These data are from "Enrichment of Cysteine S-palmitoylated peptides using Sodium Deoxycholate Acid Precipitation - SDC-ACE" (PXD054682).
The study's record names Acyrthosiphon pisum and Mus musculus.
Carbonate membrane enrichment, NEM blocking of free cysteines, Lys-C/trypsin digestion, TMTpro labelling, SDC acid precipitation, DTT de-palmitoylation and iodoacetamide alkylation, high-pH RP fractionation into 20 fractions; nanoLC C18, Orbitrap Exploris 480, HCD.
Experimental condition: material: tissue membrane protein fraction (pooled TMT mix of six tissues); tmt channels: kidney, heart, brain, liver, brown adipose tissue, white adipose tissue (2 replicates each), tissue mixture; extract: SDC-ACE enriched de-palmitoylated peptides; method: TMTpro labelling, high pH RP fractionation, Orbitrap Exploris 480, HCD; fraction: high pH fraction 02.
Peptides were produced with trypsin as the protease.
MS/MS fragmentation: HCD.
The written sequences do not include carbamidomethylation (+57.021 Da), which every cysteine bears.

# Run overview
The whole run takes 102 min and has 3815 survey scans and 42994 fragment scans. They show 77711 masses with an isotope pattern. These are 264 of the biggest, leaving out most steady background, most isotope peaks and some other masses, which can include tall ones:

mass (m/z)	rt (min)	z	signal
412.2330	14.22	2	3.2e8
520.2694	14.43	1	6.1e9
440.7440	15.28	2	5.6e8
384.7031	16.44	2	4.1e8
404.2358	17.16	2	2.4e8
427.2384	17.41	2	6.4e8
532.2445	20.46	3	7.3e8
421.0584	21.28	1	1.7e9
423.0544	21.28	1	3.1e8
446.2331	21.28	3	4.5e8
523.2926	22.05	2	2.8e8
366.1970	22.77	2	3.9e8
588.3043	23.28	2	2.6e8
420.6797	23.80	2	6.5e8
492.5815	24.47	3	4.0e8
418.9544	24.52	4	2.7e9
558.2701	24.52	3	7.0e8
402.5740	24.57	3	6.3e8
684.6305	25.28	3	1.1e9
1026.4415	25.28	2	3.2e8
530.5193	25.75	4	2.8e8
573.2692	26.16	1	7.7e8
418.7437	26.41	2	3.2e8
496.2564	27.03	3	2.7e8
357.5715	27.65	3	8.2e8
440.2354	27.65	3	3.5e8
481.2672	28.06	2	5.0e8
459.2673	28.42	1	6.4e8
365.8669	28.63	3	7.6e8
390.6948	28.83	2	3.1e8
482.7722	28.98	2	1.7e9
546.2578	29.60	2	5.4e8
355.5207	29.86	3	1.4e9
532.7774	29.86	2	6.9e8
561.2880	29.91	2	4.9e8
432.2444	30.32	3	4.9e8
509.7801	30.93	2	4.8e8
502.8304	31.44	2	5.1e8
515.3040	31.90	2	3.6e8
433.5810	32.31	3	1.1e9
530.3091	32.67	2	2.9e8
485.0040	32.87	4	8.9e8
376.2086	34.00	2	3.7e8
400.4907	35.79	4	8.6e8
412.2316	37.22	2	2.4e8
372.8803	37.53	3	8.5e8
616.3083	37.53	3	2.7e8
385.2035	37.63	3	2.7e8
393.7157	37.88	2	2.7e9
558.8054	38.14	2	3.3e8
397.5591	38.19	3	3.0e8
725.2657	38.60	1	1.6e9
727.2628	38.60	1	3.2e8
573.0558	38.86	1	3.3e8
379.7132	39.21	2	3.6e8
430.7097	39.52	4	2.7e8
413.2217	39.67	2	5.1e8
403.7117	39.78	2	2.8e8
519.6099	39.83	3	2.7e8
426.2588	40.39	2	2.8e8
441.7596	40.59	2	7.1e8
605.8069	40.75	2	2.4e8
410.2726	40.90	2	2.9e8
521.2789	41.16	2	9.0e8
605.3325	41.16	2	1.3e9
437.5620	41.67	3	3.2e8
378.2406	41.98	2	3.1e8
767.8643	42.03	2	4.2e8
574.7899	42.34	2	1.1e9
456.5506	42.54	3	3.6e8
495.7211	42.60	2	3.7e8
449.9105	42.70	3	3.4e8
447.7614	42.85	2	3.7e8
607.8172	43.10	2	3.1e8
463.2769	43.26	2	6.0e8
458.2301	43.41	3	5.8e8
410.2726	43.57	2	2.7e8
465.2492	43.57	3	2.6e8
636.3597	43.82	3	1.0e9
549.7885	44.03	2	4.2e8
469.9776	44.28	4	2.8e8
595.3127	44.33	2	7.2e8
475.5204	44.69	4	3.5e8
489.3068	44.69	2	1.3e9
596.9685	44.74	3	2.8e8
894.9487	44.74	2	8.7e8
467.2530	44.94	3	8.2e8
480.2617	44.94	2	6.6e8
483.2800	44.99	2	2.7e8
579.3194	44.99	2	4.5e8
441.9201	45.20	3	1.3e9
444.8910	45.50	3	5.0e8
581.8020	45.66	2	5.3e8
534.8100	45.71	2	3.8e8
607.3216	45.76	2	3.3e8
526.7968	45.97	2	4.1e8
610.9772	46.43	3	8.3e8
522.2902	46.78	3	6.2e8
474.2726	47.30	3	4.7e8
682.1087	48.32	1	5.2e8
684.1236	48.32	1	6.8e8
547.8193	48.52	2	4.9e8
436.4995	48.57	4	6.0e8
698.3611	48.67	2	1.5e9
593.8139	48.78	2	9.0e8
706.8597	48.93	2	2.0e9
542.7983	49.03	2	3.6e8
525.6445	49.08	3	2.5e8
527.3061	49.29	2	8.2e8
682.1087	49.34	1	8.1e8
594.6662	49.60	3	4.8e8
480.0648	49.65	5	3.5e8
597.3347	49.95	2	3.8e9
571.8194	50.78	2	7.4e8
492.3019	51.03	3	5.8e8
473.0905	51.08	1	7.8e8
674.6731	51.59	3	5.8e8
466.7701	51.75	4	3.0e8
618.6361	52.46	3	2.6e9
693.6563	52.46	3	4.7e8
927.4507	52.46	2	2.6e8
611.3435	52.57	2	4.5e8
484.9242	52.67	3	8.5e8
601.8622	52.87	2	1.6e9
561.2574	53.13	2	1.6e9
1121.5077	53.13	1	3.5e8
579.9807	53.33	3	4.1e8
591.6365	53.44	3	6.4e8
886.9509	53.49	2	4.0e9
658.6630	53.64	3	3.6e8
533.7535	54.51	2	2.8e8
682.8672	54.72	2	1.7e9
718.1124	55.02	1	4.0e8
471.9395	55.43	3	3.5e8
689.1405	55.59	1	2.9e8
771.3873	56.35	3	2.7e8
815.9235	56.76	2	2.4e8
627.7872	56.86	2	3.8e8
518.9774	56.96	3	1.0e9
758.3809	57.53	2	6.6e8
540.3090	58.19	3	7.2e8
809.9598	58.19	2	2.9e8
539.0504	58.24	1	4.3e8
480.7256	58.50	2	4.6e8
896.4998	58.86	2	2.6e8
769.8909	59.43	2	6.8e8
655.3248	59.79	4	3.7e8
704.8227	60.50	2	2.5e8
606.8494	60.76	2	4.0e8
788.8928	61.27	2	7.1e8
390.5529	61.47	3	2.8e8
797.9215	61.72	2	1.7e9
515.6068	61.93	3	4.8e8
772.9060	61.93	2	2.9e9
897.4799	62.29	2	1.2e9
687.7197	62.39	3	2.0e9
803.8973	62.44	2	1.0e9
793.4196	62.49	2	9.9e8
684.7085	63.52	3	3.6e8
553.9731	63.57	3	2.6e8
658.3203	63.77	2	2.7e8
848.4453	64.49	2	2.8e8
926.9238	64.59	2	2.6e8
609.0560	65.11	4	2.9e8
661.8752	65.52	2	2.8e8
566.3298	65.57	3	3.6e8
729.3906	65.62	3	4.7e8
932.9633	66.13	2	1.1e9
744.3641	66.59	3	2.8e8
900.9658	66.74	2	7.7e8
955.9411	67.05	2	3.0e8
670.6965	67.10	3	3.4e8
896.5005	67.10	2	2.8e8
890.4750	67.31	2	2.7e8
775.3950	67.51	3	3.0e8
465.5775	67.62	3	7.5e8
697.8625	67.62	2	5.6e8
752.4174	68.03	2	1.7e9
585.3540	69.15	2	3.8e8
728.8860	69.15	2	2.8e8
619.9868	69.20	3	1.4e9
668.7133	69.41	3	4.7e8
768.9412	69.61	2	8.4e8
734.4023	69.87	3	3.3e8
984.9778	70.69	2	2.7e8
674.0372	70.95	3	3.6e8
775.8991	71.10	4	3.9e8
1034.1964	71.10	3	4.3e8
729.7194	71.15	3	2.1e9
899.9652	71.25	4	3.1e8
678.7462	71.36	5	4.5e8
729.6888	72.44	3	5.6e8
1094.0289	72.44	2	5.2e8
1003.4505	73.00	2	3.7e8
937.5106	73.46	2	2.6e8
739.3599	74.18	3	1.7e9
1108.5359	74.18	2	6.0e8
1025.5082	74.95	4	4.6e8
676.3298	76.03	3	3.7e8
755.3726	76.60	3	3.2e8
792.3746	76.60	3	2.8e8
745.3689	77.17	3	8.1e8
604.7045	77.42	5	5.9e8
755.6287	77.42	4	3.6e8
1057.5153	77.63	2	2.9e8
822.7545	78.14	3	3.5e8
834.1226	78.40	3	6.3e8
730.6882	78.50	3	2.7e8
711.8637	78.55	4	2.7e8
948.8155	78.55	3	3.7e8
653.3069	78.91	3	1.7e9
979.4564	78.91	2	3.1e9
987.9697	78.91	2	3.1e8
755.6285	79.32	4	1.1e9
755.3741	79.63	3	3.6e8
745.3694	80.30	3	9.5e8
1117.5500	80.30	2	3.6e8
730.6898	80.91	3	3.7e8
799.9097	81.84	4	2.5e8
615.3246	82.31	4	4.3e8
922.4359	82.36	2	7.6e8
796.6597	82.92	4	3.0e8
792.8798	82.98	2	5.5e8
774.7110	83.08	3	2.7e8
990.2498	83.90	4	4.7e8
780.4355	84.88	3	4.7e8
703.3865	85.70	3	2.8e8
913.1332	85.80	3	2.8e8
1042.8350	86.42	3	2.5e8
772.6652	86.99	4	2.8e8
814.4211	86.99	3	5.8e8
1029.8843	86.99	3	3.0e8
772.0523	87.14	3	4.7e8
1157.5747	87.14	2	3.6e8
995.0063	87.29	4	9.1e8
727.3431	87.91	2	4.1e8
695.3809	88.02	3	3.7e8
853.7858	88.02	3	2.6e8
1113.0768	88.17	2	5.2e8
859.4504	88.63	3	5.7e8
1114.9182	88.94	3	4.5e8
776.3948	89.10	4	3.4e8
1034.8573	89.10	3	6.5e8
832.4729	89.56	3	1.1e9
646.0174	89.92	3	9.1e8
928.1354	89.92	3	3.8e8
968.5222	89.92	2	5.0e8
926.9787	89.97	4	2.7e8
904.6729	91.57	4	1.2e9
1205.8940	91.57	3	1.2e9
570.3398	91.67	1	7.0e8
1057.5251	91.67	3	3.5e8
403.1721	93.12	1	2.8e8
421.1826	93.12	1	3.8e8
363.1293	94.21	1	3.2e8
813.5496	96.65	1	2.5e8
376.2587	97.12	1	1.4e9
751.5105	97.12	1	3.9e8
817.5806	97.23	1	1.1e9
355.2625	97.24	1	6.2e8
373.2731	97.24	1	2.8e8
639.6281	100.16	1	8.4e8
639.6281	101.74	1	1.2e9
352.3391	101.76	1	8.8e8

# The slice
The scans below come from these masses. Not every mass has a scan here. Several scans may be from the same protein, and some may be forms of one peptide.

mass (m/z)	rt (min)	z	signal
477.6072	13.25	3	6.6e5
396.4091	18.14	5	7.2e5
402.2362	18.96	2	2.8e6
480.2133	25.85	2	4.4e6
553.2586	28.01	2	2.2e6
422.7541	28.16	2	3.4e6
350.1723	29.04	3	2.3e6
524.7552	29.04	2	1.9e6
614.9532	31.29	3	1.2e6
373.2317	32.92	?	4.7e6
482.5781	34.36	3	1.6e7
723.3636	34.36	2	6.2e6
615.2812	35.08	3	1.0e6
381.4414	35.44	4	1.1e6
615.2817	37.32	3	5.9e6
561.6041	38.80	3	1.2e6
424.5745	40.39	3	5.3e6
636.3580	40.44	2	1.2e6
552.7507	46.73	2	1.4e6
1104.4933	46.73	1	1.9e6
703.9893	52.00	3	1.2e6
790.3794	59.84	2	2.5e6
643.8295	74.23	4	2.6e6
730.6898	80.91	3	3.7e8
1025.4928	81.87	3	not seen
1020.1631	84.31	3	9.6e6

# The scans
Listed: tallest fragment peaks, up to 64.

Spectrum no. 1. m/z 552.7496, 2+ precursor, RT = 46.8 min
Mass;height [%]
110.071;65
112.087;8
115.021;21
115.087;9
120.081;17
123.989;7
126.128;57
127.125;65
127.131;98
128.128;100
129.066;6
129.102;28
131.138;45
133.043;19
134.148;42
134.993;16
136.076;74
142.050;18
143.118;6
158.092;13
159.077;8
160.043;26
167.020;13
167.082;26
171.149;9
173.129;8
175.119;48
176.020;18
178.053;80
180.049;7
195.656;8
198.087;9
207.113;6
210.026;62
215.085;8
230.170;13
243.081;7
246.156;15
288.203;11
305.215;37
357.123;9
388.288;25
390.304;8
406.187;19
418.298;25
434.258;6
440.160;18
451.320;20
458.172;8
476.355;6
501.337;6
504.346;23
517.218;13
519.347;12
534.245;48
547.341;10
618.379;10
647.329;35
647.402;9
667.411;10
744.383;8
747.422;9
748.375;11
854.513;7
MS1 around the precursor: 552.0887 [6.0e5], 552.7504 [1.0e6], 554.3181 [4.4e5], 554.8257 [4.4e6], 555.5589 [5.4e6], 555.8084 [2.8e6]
Fragment assignments:
| m/z | ion |
|---|---|
| 175.12 | y(1) +R |
| 246.16 | y(2) +A |
| 406.19 | y(3) +C |
| 534.25 | y(4) +Q |
| 647.33 | y(5) +L |
| 748.38 | y(6) +T |
| 243.08 | b(2) +(pyro)-QM |
| 357.12 | b(3) +N |
| 458.17 | b(4) +T |
| 158.09 | y(1)-NH3 |
| 517.22 | y(4)-NH3 |
| 440.16 | b(4)-H2O |
| 215.09 | a(2) |
| 112.09 | imm(R-NH3) |
| 133.04 | imm(C(cam)) |
First choice: (pyro)-QMNTLQCAR
Certainty: confident, 99%

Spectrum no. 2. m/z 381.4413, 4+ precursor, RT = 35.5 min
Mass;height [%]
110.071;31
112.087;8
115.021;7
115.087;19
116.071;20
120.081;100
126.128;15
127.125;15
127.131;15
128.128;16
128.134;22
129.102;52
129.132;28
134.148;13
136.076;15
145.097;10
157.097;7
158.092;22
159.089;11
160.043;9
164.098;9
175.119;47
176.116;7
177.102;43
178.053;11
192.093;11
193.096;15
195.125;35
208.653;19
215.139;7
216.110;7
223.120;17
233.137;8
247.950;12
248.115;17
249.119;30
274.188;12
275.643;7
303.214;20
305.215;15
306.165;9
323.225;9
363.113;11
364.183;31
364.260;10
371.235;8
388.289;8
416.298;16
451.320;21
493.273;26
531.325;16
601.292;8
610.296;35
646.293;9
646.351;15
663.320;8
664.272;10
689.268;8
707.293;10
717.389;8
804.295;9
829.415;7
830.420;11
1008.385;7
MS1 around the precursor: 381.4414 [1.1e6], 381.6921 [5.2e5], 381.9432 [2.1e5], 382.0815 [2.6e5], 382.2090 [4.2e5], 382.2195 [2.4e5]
Fragment assignments:
| m/z | ion |
|---|---|
| 175.12 | y(1) +R |
| 303.21 | y(2) +K |
| 416.30 | y(3) +L |
| 208.65 | y(3)(2+) |
| 531.33 | y(4) +D |
| 646.35 | y(5) +D |
| 717.39 | y(6) +A |
| 610.30 | y(10)(2+) |
| 157.10 | b(2) +VG |
| 158.09 | y(1)-NH3 |
| 601.29 | y(10)-H2O(2+) |
| 129.10 | a(2) |
| 112.09 | imm(R-NH3) |
| 120.08 | imm(F) |
First choice: VGFCRGEADDLKR
Certainty: confident, 99%

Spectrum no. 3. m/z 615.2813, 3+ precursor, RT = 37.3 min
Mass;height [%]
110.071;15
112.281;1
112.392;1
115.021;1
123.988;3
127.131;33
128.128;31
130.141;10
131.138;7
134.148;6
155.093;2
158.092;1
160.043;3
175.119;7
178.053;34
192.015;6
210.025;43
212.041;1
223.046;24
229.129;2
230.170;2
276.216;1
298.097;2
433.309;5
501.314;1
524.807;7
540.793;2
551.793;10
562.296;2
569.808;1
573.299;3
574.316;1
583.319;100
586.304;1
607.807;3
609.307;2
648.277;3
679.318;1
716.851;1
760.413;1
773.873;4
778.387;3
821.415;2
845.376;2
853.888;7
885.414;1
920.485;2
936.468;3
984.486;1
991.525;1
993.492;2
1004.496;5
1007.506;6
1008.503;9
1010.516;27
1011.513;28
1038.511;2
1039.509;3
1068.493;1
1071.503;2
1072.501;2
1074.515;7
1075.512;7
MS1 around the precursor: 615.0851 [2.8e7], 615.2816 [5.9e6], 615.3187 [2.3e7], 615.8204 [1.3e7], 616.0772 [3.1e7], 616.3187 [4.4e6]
Fragment assignments:
| m/z | ion |
|---|---|
| 175.12 | y(1) +R |
| 501.31 | y(5) |
| 760.41 | y(7) +CV |
| 551.79 | y(10)(2+) +GER |
| 609.31 | y(11)(2+) +N(deam) |
| 716.85 | y(13)(2+) +SQ |
| 773.87 | y(14)(2+) +N |
| 853.89 | y(15)(2+) +C |
| 298.10 | b(2) +HC |
| 158.09 | y(1)-NH3 |
| 229.13 | y(2)-NH3 |
| 845.38 | y(15)-NH3(2+) |
| 110.07 | imm(H) |
First choice: HCNSQN(deam)GERCVAALAR
Certainty: probable, 90%

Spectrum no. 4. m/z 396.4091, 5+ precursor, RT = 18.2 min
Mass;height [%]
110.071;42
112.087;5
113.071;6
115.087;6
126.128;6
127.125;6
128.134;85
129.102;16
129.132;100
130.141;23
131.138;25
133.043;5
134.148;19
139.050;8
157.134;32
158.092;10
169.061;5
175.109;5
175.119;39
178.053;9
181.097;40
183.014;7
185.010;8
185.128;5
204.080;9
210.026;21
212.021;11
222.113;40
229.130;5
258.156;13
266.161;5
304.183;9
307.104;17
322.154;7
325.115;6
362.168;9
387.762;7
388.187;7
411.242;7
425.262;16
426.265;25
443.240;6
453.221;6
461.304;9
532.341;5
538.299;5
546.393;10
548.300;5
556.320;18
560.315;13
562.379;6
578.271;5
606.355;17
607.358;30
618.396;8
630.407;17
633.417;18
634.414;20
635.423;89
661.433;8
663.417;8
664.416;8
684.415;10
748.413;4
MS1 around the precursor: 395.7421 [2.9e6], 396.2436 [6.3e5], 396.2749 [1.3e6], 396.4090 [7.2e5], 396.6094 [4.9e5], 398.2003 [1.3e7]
Fragment assignments:
| m/z | ion |
|---|---|
| 175.12 | y(1) +R |
| 322.15 | y(2) +M(ox) |
| 748.41 | y(6) |
| 443.24 | y(7)(2+) +H |
| 538.30 | y(14)(3+) |
| 362.17 | b(6)(2+) |
| 158.09 | y(1)-NH3 |
| 258.16 | y(2)-CH4SO |
| 556.32 | y(5)-CH4SO |
| 684.42 | y(6)-CH4SO |
| 411.24 | y(7)-CH4SO(2+) |
| 453.22 | b(8)-H2O(2+) |
| 110.07 | imm(H) |
| 112.09 | imm(R-NH3) |
First choice: NNHRSNVTAVHKANIM(ox)R
Certainty: probable, 90%

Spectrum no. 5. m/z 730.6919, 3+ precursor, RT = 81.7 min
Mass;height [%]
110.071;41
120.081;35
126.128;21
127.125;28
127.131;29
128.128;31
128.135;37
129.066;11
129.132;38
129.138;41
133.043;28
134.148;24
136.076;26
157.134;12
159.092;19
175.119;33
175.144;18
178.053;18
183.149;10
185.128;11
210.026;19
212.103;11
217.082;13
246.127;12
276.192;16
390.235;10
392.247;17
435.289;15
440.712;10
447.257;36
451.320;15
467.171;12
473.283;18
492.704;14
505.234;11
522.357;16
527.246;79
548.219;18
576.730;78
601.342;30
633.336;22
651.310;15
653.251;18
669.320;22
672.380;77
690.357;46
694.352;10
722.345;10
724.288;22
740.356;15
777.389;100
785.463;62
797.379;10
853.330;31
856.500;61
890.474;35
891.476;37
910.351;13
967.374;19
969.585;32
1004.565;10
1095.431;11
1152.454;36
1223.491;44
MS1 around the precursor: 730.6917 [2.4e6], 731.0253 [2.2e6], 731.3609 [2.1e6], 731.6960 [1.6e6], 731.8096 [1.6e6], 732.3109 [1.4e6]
Fragment assignments: no ion series assigned
First choice: not identified

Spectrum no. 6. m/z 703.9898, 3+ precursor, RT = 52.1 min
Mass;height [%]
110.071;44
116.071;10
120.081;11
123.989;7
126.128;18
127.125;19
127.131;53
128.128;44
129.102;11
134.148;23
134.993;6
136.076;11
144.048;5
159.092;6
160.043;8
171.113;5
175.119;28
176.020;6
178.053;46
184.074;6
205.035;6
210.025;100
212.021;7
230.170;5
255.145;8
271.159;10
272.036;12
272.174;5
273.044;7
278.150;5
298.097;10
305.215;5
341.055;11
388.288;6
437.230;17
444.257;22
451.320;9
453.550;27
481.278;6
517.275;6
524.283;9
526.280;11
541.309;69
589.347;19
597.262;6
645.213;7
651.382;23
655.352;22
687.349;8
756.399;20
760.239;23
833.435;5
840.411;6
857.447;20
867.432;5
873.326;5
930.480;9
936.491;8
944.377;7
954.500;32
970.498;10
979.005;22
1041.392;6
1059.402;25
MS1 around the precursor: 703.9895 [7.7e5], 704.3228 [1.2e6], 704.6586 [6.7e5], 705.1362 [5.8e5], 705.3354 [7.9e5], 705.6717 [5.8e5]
Fragment assignments:
| m/z | ion |
|---|---|
| 175.12 | y(1) +R |
| 444.26 | y(4) +PTA |
| 541.31 | y(5) +P |
| 271.16 | y(5)(2+) |
| 655.35 | y(6) +N |
| 756.40 | y(7) +T |
| 857.45 | y(8) +T |
| 954.50 | y(9) +P |
| 526.28 | y(10)(2+) +P |
| 437.23 | b(3) +WLH |
| 597.26 | b(4) +C |
| 944.38 | b(7) +MTD |
| 1059.40 | b(8) +D |
| 524.28 | y(5)-NH3 |
| 936.49 | y(9)-H2O |
| 517.28 | y(10)-H2O(2+) |
| 1041.39 | b(8)-H2O |
| 272.17 | a(2) |
| 110.07 | imm(H) |
| 159.09 | imm(W) |
First choice: WLHCMTDDPPTTNPPTAR
Certainty: confident, 99%

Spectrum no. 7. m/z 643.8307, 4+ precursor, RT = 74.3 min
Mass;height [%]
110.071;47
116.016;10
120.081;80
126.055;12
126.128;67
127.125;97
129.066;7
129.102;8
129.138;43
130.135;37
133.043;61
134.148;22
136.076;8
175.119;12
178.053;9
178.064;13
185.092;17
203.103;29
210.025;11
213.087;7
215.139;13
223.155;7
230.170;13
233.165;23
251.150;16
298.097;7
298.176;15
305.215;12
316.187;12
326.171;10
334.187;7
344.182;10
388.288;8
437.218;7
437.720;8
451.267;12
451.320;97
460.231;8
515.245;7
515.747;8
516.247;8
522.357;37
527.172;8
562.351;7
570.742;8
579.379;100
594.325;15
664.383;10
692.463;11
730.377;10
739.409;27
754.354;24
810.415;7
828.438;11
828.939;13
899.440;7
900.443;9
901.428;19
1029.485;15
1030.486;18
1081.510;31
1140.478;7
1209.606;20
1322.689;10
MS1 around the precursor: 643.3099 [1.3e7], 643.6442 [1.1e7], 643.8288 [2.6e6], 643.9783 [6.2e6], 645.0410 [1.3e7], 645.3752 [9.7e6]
Fragment assignments:
| m/z | ion |
|---|---|
| 175.12 | y(1) +R |
| 451.27 | y(3) +LY |
| 664.38 | y(5) +NV |
| 1081.51 | y(10) |
| 1209.61 | y(11) +K |
| 1322.69 | y(12) +L |
| 730.38 | y(13)(2+) +H |
| 828.44 | y(15)(2+) +PV |
| 233.17 | a(2) |
| 326.17 | int. DLP |
| 334.19 | int. PVH |
| 110.07 | imm(H) |
| 120.08 | imm(F) |
| 136.08 | imm(Y) |
| 828.94 | y(15)(2+) M+1 |
First choice: LFQADNDLPVHLKGGGMDNVLYR
Certainty: probable, 90%

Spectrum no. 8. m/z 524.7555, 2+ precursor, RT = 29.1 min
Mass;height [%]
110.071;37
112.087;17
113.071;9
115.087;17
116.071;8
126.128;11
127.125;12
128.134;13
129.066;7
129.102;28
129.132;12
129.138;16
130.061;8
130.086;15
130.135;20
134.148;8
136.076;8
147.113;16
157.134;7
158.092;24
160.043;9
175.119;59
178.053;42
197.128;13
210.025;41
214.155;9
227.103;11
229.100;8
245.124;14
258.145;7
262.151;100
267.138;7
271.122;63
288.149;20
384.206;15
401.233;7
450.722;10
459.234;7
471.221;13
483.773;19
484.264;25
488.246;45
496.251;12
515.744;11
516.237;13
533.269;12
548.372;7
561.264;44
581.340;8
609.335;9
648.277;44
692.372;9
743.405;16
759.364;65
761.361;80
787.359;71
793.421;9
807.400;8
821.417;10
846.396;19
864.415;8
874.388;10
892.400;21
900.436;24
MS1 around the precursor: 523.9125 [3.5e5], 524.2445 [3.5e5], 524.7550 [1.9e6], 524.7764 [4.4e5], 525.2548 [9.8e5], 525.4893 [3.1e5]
Fragment assignments:
| m/z | ion |
|---|---|
| 175.12 | y(1) +R |
| 262.15 | y(2) +S |
| 488.25 | y(4) +PE |
| 648.28 | y(5) +C |
| 761.36 | y(6) +L |
| 459.23 | y(7)(2+) +R |
| 288.15 | b(2) +MR |
| 401.23 | b(3) +L |
| 561.26 | b(4) +C |
| 787.36 | b(6) +PE |
| 874.39 | b(7) +S |
| 158.09 | y(1)-NH3 |
| 245.12 | y(2)-NH3 |
| 471.22 | y(4)-NH3 |
| 900.44 | y(7)-NH3 |
| 450.72 | y(7)-NH3(2+) |
| 271.12 | b(2)-NH3 |
| 384.21 | b(3)-NH3 |
| 533.27 | a(4) |
| 759.36 | a(6) |
| 846.40 | a(7) |
| 515.74 | p-H2O(2+) |
| 516.24 | p-NH3(2+) |
| 227.10 | int. PE |
| 112.09 | imm(R-NH3) |
First choice: MRLCPESR
Certainty: confident, 99%

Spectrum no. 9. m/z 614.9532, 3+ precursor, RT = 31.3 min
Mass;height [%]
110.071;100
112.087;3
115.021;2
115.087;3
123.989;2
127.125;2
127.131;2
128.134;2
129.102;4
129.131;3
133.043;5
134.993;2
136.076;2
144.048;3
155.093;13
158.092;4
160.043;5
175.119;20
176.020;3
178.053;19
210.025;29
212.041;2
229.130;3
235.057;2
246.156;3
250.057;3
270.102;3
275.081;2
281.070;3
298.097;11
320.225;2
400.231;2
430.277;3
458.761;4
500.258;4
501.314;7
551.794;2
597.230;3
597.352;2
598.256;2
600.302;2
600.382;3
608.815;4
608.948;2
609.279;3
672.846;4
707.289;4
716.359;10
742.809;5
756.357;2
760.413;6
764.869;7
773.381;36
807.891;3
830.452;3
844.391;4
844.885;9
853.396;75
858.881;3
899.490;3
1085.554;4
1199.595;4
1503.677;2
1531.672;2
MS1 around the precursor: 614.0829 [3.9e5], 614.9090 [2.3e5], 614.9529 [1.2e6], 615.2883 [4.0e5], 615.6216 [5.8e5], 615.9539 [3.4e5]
Against scan 3, the neutral mass is about 0.98 Da lighter. The peaks in common include that scan's b(2), y(1), y(5), y(7) and y(10)(2+). Shifted by that mass, divided by the ion's charge: scan 3's y(11)(2+) to 608.82, y(13)(2+) to 716.36, y(14)(2+) to 773.38, y(15)(2+) to 853.40.
Fragment assignments:
| m/z | ion |
|---|---|
| 175.12 | y(1) +R |
| 246.16 | y(2) +A |
| 430.28 | y(4) +AL |
| 501.31 | y(5) +A |
| 600.38 | y(6) +V |
| 760.41 | y(7) +C |
| 458.76 | y(8)(2+) +R |
| 551.79 | y(10)(2+) +GE |
| 608.82 | y(11)(2+) +N |
| 672.85 | y(12)(2+) +Q |
| 716.36 | y(13)(2+) +S |
| 773.38 | y(14)(2+) +N |
| 853.40 | y(15)(2+) +C |
| 298.10 | b(2) +HC |
| 707.29 | b(12)(2+) |
| 742.81 | b(13)(2+) +A |
| 158.09 | y(1)-NH3 |
| 229.13 | y(2)-NH3 |
| 899.49 | y(8)-NH3 |
| 1085.55 | y(10)-NH3 |
| 1199.60 | y(11)-NH3 |
| 600.30 | y(11)-NH3(2+) |
| 764.87 | y(14)-NH3(2+) |
| 844.39 | y(15)-H2O(2+) |
| 844.89 | y(15)-NH3(2+) |
| 270.10 | a(2) |
| 608.95 | p-H2O(3+) |
| 609.28 | p-NH3(3+) |
| 275.08 | int. CN |
| 110.07 | imm(H) |
| 112.09 | imm(R-NH3) |
| 133.04 | imm(C(cam)) |
First choice: HCNSQNGERCVAALAR
Certainty: confident, 99%

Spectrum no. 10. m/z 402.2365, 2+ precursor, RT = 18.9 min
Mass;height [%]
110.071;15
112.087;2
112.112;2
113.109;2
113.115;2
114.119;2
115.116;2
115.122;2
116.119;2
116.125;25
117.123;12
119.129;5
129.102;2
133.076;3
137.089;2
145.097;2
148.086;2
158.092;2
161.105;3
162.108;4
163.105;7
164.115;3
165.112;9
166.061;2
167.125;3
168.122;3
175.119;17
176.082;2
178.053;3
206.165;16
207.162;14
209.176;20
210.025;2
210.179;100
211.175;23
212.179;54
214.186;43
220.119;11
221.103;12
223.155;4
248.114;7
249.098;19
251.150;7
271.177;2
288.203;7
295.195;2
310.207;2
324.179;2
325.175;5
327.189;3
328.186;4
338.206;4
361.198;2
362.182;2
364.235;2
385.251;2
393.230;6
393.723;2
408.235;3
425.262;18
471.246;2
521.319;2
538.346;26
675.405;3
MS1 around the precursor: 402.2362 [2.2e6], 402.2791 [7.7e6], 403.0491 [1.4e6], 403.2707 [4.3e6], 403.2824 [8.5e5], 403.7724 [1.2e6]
Fragment assignments:
| m/z | ion |
|---|---|
| 175.12 | y(1) +R |
| 288.20 | y(2) +L |
| 425.26 | y(3) +H |
| 538.35 | y(4) +L |
| 675.41 | y(5) +H |
| 338.21 | y(5)(2+) |
| 158.09 | y(1)-NH3 |
| 271.18 | y(2)-NH3 |
| 408.24 | y(3)-NH3 |
| 521.32 | y(4)-NH3 |
| 248.11 | b(3)-H2O |
| 361.20 | b(4)-H2O |
| 393.23 | p-H2O(2+) |
| 393.72 | p-NH3(2+) |
| 110.07 | imm(H) |
| 112.09 | imm(R-NH3) |
First choice: AGHLHLR
Certainty: possible, 50%
Next best: AGHHLLR - unlikely, 25%

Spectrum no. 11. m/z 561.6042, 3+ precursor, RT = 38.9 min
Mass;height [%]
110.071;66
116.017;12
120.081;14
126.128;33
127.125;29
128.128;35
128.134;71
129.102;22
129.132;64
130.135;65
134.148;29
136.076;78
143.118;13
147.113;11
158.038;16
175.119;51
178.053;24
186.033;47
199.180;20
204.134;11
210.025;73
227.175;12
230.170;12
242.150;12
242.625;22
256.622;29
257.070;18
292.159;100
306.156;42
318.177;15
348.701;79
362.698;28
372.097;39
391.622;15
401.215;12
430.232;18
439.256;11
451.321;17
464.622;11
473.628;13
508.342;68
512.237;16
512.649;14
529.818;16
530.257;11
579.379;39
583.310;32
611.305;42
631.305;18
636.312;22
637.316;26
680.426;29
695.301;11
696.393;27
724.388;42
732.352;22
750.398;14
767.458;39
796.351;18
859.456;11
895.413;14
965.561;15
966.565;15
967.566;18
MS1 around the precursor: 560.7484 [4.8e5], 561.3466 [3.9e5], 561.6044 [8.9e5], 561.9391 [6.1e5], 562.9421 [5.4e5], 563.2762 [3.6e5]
Fragment assignments:
| m/z | ion |
|---|---|
| 147.11 | y(1) +K |
| 204.13 | y(2) +G |
| 318.18 | y(3) +N |
| 695.30 | y(6) +TEM(ox) |
| 796.35 | y(7) +T |
| 512.24 | b(3) +HRW(diox) |
| 256.62 | b(3)(2+) |
| 611.31 | b(4) +V |
| 306.16 | b(4)(2+) |
| 724.39 | b(5) +I |
| 362.70 | b(5)(2+) |
| 129.10 | y(1)-H2O |
| 401.22 | y(4)-CH4SO |
| 530.26 | y(5)-CH4SO |
| 631.31 | y(6)-CH4SO |
| 732.35 | y(7)-CH4SO |
| 895.41 | y(8)-CH4SO |
| 583.31 | a(4) |
| 696.39 | a(5) |
| 110.07 | imm(H) |
| 136.08 | imm(Y) |
First choice: HRW(diox)VIYTTEM(ox)NGK
Certainty: probable, 85%

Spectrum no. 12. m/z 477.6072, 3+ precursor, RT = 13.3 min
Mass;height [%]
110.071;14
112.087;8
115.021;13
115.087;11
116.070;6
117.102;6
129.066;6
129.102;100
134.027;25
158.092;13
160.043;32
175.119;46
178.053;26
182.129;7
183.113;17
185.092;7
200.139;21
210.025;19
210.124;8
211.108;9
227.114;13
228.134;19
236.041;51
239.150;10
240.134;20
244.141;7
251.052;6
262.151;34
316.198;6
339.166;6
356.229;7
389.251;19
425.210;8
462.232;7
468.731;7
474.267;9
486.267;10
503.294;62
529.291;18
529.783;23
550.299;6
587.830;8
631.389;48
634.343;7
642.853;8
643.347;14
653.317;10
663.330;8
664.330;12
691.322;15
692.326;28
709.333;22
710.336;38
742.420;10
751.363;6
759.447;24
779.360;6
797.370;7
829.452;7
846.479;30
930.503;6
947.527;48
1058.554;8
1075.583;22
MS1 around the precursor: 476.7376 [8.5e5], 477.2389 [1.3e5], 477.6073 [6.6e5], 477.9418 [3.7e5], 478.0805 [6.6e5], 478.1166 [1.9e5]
Fragment assignments:
| m/z | ion |
|---|---|
| 175.12 | y(1) +R |
| 389.25 | y(3) +TL |
| 503.29 | y(4) +N |
| 631.39 | y(5) +K |
| 316.20 | y(5)(2+) |
| 759.45 | y(6) +Q |
| 846.48 | y(7) +S |
| 947.53 | y(8) +T |
| 474.27 | y(8)(2+) |
| 1075.58 | y(9) +Q |
| 587.83 | y(10)(2+) +V |
| 356.23 | b(3) +KQV |
| 158.09 | y(1)-NH3 |
| 486.27 | y(4)-NH3 |
| 742.42 | y(6)-NH3 |
| 829.45 | y(7)-NH3 |
| 930.50 | y(8)-NH3 |
| 1058.55 | y(9)-NH3 |
| 529.29 | y(9)-H2O(2+) |
| 529.78 | y(9)-NH3(2+) |
| 642.85 | y(11)-H2O(2+) |
| 643.35 | y(11)-NH3(2+) |
| 239.15 | b(2)-H2O |
| 240.13 | b(2)-NH3 |
| 200.14 | int. QV-CO |
| 228.13 | int. QV |
| 112.09 | imm(R-NH3) |
First choice: KQVQTSQKNTLR
Certainty: confident, 99%

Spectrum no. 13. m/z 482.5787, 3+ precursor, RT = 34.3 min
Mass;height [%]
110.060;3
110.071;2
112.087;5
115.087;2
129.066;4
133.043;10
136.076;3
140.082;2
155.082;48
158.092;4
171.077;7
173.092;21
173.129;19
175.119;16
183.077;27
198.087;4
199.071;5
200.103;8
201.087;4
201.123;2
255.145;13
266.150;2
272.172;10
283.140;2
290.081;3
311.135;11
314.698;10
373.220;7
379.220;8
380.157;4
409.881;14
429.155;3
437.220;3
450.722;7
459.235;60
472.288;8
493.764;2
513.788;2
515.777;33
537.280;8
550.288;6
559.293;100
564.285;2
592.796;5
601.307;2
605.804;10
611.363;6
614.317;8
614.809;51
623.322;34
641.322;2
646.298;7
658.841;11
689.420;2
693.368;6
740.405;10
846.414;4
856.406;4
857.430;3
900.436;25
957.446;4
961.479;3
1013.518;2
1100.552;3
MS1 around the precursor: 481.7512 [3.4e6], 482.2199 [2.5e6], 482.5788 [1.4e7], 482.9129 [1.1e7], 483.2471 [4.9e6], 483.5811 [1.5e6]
Fragment assignments:
| m/z | ion |
|---|---|
| 175.12 | y(1) +R |
| 272.17 | y(2) +P |
| 373.22 | y(3) +T |
| 472.29 | y(4) +V |
| 314.70 | y(5)(2+) +R |
| 379.22 | y(6)(2+) +E |
| 459.24 | y(7)(2+) +C |
| 515.78 | y(8)(2+) +I |
| 559.29 | y(9)(2+) +S |
| 623.32 | y(10)(2+) +Q |
| 658.84 | y(11)(2+) +A |
| 201.09 | b(2) +EA |
| 158.09 | y(1)-NH3 |
| 255.15 | y(2)-NH3 |
| 611.36 | y(5)-NH3 |
| 740.41 | y(6)-NH3 |
| 900.44 | y(7)-NH3 |
| 450.72 | y(7)-NH3(2+) |
| 1013.52 | y(8)-NH3 |
| 1100.55 | y(9)-NH3 |
| 550.29 | y(9)-H2O(2+) |
| 614.32 | y(10)-H2O(2+) |
| 614.81 | y(10)-NH3(2+) |
| 183.08 | b(2)-H2O |
| 311.14 | b(3)-H2O |
| 173.09 | a(2) |
| 173.13 | int. SI-CO |
| 200.10 | int. AQ |
| 201.12 | int. SI |
| 290.08 | int. CE |
| 112.09 | imm(R-NH3) |
| 133.04 | imm(C(cam)) |
First choice: EAQSICERVTPR
Certainty: confident, 99%

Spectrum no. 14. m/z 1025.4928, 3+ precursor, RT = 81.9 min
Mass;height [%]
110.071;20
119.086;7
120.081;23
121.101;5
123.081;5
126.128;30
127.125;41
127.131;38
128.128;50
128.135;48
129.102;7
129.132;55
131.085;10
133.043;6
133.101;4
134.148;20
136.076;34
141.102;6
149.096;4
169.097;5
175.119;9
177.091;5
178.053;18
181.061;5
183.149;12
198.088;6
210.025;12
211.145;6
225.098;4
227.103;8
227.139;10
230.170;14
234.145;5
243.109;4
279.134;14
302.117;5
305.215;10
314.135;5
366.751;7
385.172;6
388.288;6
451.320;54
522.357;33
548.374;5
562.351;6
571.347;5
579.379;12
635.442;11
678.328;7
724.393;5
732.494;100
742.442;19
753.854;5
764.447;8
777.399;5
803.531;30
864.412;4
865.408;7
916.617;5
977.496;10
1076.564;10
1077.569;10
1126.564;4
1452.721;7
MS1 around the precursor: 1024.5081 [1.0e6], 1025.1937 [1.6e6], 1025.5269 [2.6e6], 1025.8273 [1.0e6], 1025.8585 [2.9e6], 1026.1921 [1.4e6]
Fragment assignments:
| m/z | ion |
|---|---|
| 234.15 | y(2) +SK |
| 1126.56 | y(10) |
| 1452.72 | y(14) |
| 243.11 | b(2) +QN |
| 129.10 | y(1)-H2O |
| 225.10 | b(2)-H2O |
| 120.08 | imm(F) |
| 133.04 | imm(C(cam)) |
| 136.08 | imm(Y) |
First choice: QNPGM(ox)PCRLFLYEPAGTETFSVESISK
Certainty: possible, 45%

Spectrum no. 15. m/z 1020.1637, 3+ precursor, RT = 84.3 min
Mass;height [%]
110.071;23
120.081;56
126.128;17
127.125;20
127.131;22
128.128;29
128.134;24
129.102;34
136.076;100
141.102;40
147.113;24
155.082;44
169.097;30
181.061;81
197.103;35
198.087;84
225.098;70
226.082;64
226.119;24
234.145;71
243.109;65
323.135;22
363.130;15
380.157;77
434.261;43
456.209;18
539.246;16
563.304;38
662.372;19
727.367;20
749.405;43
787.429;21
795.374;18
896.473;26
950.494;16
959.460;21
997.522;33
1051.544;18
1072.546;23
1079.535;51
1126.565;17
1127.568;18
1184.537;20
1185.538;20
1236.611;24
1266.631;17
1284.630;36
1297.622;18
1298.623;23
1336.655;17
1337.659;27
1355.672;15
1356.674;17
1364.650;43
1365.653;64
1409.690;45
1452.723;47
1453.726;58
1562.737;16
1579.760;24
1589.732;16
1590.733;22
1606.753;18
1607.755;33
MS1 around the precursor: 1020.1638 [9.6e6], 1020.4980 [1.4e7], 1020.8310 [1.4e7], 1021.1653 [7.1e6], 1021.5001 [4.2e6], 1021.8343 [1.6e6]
Fragment assignments:
| m/z | ion |
|---|---|
| 147.11 | y(1) +K |
| 234.15 | y(2) +S |
| 434.26 | y(4) +SI |
| 563.30 | y(5) +E |
| 662.37 | y(6) +V |
| 749.41 | y(7) +S |
| 896.47 | y(8) +F |
| 997.52 | y(9) +T |
| 1126.57 | y(10) +E |
| 1284.63 | y(12) +GT |
| 1355.67 | y(13) +A |
| 1452.72 | y(14) +P |
| 243.11 | b(2) +QN |
| 1606.75 | b(13) |
| 129.10 | y(1)-H2O |
| 1266.63 | y(12)-H2O |
| 1337.66 | y(13)-H2O |
| 225.10 | b(2)-H2O |
| 226.08 | b(2)-NH3 |
| 323.14 | b(3)-NH3 |
| 380.16 | b(4)-NH3 |
| 1184.54 | b(10)-NH3 |
| 1297.62 | b(11)-NH3 |
| 1589.73 | b(13)-NH3 |
| 141.10 | int. PA-CO |
| 155.08 | int. PG |
| 169.10 | int. PA |
| 226.12 | int. PAG |
| 456.21 | int. PAGTE |
| 787.43 | int. PCRLFL |
| 120.08 | imm(F) |
| 136.08 | imm(Y) |
| 1127.57 | y(10) M+1 |
| 1185.54 | b(10)-NH3 M+1 |
| 1298.62 | b(11)-NH3 M+1 |
| 1356.67 | y(13) M+1 |
| 1453.73 | y(14) M+1 |
| 1590.73 | b(13)-NH3 M+1 |
| 1607.76 | b(13) M+1 |
First choice: QNPGMPCRLFLYEPAGTETFSVESISK
Certainty: confident, 99%

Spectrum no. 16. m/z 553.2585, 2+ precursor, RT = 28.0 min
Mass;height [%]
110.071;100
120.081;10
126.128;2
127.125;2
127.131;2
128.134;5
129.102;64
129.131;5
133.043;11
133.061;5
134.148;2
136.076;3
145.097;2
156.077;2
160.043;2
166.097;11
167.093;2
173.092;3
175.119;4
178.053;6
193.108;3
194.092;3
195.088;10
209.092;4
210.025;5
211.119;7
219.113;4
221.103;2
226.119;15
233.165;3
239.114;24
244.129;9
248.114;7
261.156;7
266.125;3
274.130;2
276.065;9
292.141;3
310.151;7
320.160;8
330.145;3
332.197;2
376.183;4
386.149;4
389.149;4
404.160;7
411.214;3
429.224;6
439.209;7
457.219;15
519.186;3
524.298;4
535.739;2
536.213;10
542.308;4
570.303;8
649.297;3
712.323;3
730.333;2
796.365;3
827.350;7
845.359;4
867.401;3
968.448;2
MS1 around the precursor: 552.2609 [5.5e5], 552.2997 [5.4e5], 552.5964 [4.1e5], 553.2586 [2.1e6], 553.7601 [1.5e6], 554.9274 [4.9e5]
Fragment assignments:
| m/z | ion |
|---|---|
| 133.06 | y(1) +N |
| 261.16 | y(2) +K |
| 376.18 | y(3) +D |
| 536.21 | y(4) +C |
| 649.30 | y(5) +I |
| 796.37 | y(6) +F |
| 867.40 | y(7) +A |
| 968.45 | y(8) +T |
| 239.11 | b(2) +HT |
| 310.15 | b(3) +A |
| 457.22 | b(4) +F |
| 570.30 | b(5) +I |
| 730.33 | b(6) +C |
| 845.36 | b(7) +D |
| 244.13 | y(2)-NH3 |
| 519.19 | y(4)-NH3 |
| 221.10 | b(2)-H2O |
| 292.14 | b(3)-H2O |
| 439.21 | b(4)-H2O |
| 712.32 | b(6)-H2O |
| 827.35 | b(7)-H2O |
| 211.12 | a(2) |
| 429.22 | a(4) |
| 542.31 | a(5) |
| 145.10 | int. TA-CO |
| 173.09 | int. TA |
| 219.11 | int. AF |
| 276.07 | int. CD |
| 320.16 | int. TAF |
| 332.20 | int. AFI |
| 389.15 | int. ICD |
| 404.16 | int. CDK |
| 110.07 | imm(H) |
| 120.08 | imm(F) |
| 133.04 | imm(C(cam)) |
First choice: HTAFICDKN
Certainty: confident, 99%

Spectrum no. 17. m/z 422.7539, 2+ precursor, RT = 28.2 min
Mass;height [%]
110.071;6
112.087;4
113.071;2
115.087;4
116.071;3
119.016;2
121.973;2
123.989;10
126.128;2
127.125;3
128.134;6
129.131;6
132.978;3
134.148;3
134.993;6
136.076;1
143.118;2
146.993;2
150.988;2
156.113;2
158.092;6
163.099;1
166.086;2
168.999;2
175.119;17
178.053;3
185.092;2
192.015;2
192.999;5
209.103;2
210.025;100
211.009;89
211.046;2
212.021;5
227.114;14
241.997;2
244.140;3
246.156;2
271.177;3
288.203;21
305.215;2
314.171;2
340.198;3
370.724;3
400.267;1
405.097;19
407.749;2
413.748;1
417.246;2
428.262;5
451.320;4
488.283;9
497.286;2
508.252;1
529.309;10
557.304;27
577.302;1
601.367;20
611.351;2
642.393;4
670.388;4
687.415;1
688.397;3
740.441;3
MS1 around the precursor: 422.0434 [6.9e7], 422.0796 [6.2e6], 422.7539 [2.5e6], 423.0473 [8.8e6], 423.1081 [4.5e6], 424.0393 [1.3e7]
Fragment assignments:
| m/z | ion |
|---|---|
| 175.12 | y(1) +R |
| 288.20 | y(2) +L |
| 417.25 | y(3) +E |
| 488.28 | y(4) +A |
| 601.37 | y(5) +L |
| 244.14 | b(2) +SR |
| 428.26 | b(4) +LA |
| 557.30 | b(5) +E |
| 670.39 | b(6) +L |
| 158.09 | y(1)-NH3 |
| 271.18 | y(2)-NH3 |
| 740.44 | y(6)-NH3 |
| 370.72 | y(6)-NH3(2+) |
| 227.11 | b(2)-NH3 |
| 340.20 | b(3)-NH3 |
| 400.27 | a(4) |
| 529.31 | a(5) |
| 642.39 | a(6) |
| 413.75 | p-H2O(2+) |
| 314.17 | int. LAE |
| 112.09 | imm(R-NH3) |
First choice: SRLAELR
Certainty: likely, 80%

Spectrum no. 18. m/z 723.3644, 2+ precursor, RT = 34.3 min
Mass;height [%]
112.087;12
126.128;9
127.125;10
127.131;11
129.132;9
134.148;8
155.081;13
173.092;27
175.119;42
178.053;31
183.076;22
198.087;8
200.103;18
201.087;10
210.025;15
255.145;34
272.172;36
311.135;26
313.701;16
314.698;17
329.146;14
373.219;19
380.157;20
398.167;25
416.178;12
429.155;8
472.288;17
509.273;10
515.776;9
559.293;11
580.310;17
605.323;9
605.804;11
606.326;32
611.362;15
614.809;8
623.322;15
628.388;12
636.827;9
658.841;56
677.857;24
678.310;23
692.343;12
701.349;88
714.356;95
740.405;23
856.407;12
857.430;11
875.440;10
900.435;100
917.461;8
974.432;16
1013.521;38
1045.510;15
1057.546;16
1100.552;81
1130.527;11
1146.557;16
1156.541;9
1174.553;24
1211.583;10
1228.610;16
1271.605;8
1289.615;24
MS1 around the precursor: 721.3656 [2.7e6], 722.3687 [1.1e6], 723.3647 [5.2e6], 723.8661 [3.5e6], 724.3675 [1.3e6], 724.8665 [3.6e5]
The same neutral mass as scan 13, at another charge and at about the same time. The peaks in common include that scan's y(1), y(2), y(3), y(4), y(8)(2+), y(9)(2+), y(10)(2+) and y(11)(2+).
Fragment assignments:
| m/z | ion |
|---|---|
| 175.12 | y(1) +R |
| 272.17 | y(2) +P |
| 373.22 | y(3) +T |
| 472.29 | y(4) +V |
| 628.39 | y(5) +R |
| 917.46 | y(7) +CE |
| 515.78 | y(8)(2+) +I |
| 559.29 | y(9)(2+) +S |
| 623.32 | y(10)(2+) +Q |
| 658.84 | y(11)(2+) +A |
| 201.09 | b(2) +EA |
| 329.15 | b(3) +Q |
| 416.18 | b(4) +S |
| 974.43 | b(8) |
| 1174.55 | b(10) +VT |
| 1271.61 | b(11) +P |
| 255.15 | y(2)-NH3 |
| 611.36 | y(5)-NH3 |
| 740.41 | y(6)-NH3 |
| 900.44 | y(7)-NH3 |
| 1013.52 | y(8)-NH3 |
| 1100.55 | y(9)-NH3 |
| 1228.61 | y(10)-NH3 |
| 614.81 | y(10)-NH3(2+) |
| 183.08 | b(2)-H2O |
| 311.14 | b(3)-H2O |
| 398.17 | b(4)-H2O |
| 1156.54 | b(10)-H2O |
| 173.09 | a(2) |
| 1146.56 | a(10) |
| 714.36 | p-H2O(2+) |
| 200.10 | int. AQ |
| 112.09 | imm(R-NH3) |
First choice: EAQSICERVTPR
Certainty: confident, 99%

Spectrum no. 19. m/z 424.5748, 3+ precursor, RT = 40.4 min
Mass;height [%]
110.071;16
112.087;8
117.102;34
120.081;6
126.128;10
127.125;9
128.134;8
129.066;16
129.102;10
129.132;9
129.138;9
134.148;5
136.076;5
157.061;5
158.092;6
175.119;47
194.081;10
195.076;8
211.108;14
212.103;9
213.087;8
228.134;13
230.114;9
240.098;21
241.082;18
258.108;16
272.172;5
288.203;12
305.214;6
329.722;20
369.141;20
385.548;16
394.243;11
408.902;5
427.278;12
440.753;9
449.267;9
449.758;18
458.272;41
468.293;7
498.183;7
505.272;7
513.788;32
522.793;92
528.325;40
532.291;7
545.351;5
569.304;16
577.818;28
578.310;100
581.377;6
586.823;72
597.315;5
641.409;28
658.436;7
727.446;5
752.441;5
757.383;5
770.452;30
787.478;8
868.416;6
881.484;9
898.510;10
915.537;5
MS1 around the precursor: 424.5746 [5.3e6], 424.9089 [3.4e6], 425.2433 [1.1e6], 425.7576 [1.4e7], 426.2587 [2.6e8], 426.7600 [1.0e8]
Fragment assignments:
| m/z | ion |
|---|---|
| 175.12 | y(1) +R |
| 288.20 | y(2) +L |
| 545.35 | y(4) +TR |
| 658.44 | y(5) +L |
| 329.72 | y(5)(2+) |
| 787.48 | y(6) +E |
| 394.24 | y(6)(2+) |
| 915.54 | y(7) +Q |
| 458.27 | y(7)(2+) |
| 522.79 | y(8)(2+) +E |
| 586.82 | y(9)(2+) +Q |
| 228.13 | b(2) +VQ |
| 158.09 | y(1)-NH3 |
| 427.28 | y(3)-NH3 |
| 528.33 | y(4)-NH3 |
| 641.41 | y(5)-NH3 |
| 770.45 | y(6)-NH3 |
| 898.51 | y(7)-NH3 |
| 449.27 | y(7)-H2O(2+) |
| 449.76 | y(7)-NH3(2+) |
| 513.79 | y(8)-H2O(2+) |
| 577.82 | y(9)-H2O(2+) |
| 578.31 | y(9)-NH3(2+) |
| 211.11 | b(2)-NH3 |
| 230.11 | int. QE-CO |
| 240.10 | int. QE-H2O |
| 258.11 | int. QE |
| 112.09 | imm(R-NH3) |
First choice: VQEQELTRLR
Certainty: confident, 99%

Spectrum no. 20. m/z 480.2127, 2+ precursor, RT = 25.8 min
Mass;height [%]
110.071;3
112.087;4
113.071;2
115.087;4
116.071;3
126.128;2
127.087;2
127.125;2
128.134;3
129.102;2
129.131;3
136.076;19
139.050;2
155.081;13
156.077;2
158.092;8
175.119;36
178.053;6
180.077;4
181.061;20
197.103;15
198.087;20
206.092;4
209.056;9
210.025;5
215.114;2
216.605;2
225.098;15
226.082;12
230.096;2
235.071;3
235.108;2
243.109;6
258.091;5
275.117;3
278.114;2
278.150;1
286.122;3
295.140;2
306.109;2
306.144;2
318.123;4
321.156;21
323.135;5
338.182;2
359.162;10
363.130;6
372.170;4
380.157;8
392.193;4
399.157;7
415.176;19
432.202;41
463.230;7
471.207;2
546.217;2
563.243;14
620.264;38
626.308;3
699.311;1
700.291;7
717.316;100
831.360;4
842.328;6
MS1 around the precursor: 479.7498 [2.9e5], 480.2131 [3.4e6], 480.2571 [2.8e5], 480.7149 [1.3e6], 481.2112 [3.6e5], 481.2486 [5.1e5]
Fragment assignments:
| m/z | ion |
|---|---|
| 175.12 | y(1) +R |
| 432.20 | y(3) +PC |
| 563.24 | y(4) +M |
| 620.26 | y(5) +G |
| 717.32 | y(6) +P |
| 359.16 | y(6)(2+) |
| 831.36 | y(7) +N |
| 243.11 | b(2) +QN |
| 158.09 | y(1)-NH3 |
| 318.12 | y(2)-NH3 |
| 415.18 | y(3)-NH3 |
| 546.22 | y(4)-NH3 |
| 700.29 | y(6)-NH3 |
| 225.10 | b(2)-H2O |
| 226.08 | b(2)-NH3 |
| 323.14 | b(3)-NH3 |
| 380.16 | b(4)-NH3 |
| 215.11 | a(2) |
| 471.21 | p-H2O(2+) |
| 127.09 | int. PG-CO |
| 155.08 | int. PG |
| 230.10 | int. PC-CO |
| 258.09 | int. PC |
| 286.12 | int. PGM |
| 112.09 | imm(R-NH3) |
First choice: QNPGMPCR
Certainty: confident, 99%

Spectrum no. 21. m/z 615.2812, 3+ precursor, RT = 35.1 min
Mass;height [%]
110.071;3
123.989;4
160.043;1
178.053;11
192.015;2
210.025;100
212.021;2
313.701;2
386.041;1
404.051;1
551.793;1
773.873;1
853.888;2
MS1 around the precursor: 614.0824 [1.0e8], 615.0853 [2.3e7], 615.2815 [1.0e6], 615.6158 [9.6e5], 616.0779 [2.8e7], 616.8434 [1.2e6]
Fragment assignments:
| m/z | ion |
|---|---|
| 551.79 | y(10)(2+) |
| 773.87 | y(14)(2+) |
| 853.89 | y(15)(2+) +C |
| 110.07 | imm(H) |
First choice: HCNSQN(deam)GERCVAALAR
Certainty: possible, 45%
Next best: HCN(deam)SQNGERCVAALAR - unlikely, 10%

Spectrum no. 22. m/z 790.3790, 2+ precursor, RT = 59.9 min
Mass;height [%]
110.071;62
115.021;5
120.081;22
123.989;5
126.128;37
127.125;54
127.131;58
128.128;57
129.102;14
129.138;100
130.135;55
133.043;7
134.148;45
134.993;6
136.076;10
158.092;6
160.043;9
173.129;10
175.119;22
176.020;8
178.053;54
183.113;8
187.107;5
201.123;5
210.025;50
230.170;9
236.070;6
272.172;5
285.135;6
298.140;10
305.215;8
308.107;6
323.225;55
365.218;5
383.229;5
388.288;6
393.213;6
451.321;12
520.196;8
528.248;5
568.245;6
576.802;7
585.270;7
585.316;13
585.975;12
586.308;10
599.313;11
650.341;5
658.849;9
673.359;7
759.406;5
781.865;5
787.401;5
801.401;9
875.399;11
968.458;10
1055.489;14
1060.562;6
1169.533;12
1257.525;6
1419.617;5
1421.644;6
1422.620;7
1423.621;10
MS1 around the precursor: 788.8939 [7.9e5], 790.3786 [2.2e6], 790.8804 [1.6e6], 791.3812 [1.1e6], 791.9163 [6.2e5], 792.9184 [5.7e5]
Fragment assignments: no ion series assigned
First choice: no reliable match

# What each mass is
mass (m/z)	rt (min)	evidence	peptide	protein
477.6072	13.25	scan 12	KQVQTSQKNTLR	Dsp
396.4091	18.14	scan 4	NNHRSNVTAVHKANIM(ox)R	Idh3a
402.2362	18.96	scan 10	AGHLHLR (only a guess)	-
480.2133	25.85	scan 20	QNPGMPCR	Acy3
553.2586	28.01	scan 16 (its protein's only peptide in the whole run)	HTAFICDKN	Ppcs (rests on one peptide)
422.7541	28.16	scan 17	SRLAELR (uncertain)	-
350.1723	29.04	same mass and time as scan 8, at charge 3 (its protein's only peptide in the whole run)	MRLCPESR	Tjp1 (rests on one peptide)
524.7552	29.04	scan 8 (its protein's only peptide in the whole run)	MRLCPESR	Tjp1 (rests on one peptide)
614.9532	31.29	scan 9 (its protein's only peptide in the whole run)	HCNSQNGERCVAALAR	Acot7 (rests on one peptide)
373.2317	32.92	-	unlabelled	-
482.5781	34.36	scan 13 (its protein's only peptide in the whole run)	EAQSICERVTPR	Ap1b1 (or a close relative) (rests on one peptide)
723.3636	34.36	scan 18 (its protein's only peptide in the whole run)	EAQSICERVTPR	Ap1b1 (or a close relative) (rests on one peptide)
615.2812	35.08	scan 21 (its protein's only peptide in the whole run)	HCNSQN(deam)GERCVAALAR (only a guess)	Acot7, if the peptide is right (rests on one peptide)
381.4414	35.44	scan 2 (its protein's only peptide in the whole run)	VGFCRGEADDLKR	Nid2 (rests on one peptide)
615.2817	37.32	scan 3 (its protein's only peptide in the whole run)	HCNSQN(deam)GERCVAALAR	Acot7 (rests on one peptide)
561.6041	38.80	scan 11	HRW(diox)VIYTTEM(ox)NGK	Ndufa12
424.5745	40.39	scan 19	VQEQELTRLR	Dsp
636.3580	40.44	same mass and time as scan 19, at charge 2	VQEQELTRLR	Dsp
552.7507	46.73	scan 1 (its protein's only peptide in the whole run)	(pyro)-QMNTLQCAR	Slc25a33 (rests on one peptide)
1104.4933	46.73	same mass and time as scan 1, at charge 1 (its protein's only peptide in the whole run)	(pyro)-QMNTLQCAR	Slc25a33 (rests on one peptide)
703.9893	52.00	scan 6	WLHCMTDDPPTTNPPTAR	Ndufa12
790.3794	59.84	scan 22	unlabelled	-
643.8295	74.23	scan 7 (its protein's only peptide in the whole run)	LFQADNDLPVHLKGGGMDNVLYR	Cox7a1 (rests on one peptide)
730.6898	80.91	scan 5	unlabelled	-
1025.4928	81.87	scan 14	QNPGM(ox)PCRLFLYEPAGTETFSVESISK (only a guess)	Acy3, if the peptide is right
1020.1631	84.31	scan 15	QNPGMPCRLFLYEPAGTETFSVESISK	Acy3

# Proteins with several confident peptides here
- Scans 6 and 11: 2 peptides of NADH dehydrogenase [ubiquinone] 1 alpha subcomplex subunit 12 (Ndufa12, Q7TMF3). These scans cover residues 59-71 and 89-106 of its 145 residues.
- Scans 12 and 19: 2 peptides of Desmoplakin (Dsp, E9Q557). These scans cover residues 1542-1551 and 2463-2474 of its 2883 residues.
- Scans 15 and 20: 2 peptides of N-acyl-aromatic-L-amino acid amidohydrolase (carboxylate-forming) (Acy3, Q91XE4). These scans cover residues 145-171 of its 318 residues. Scan 14 may belong here too.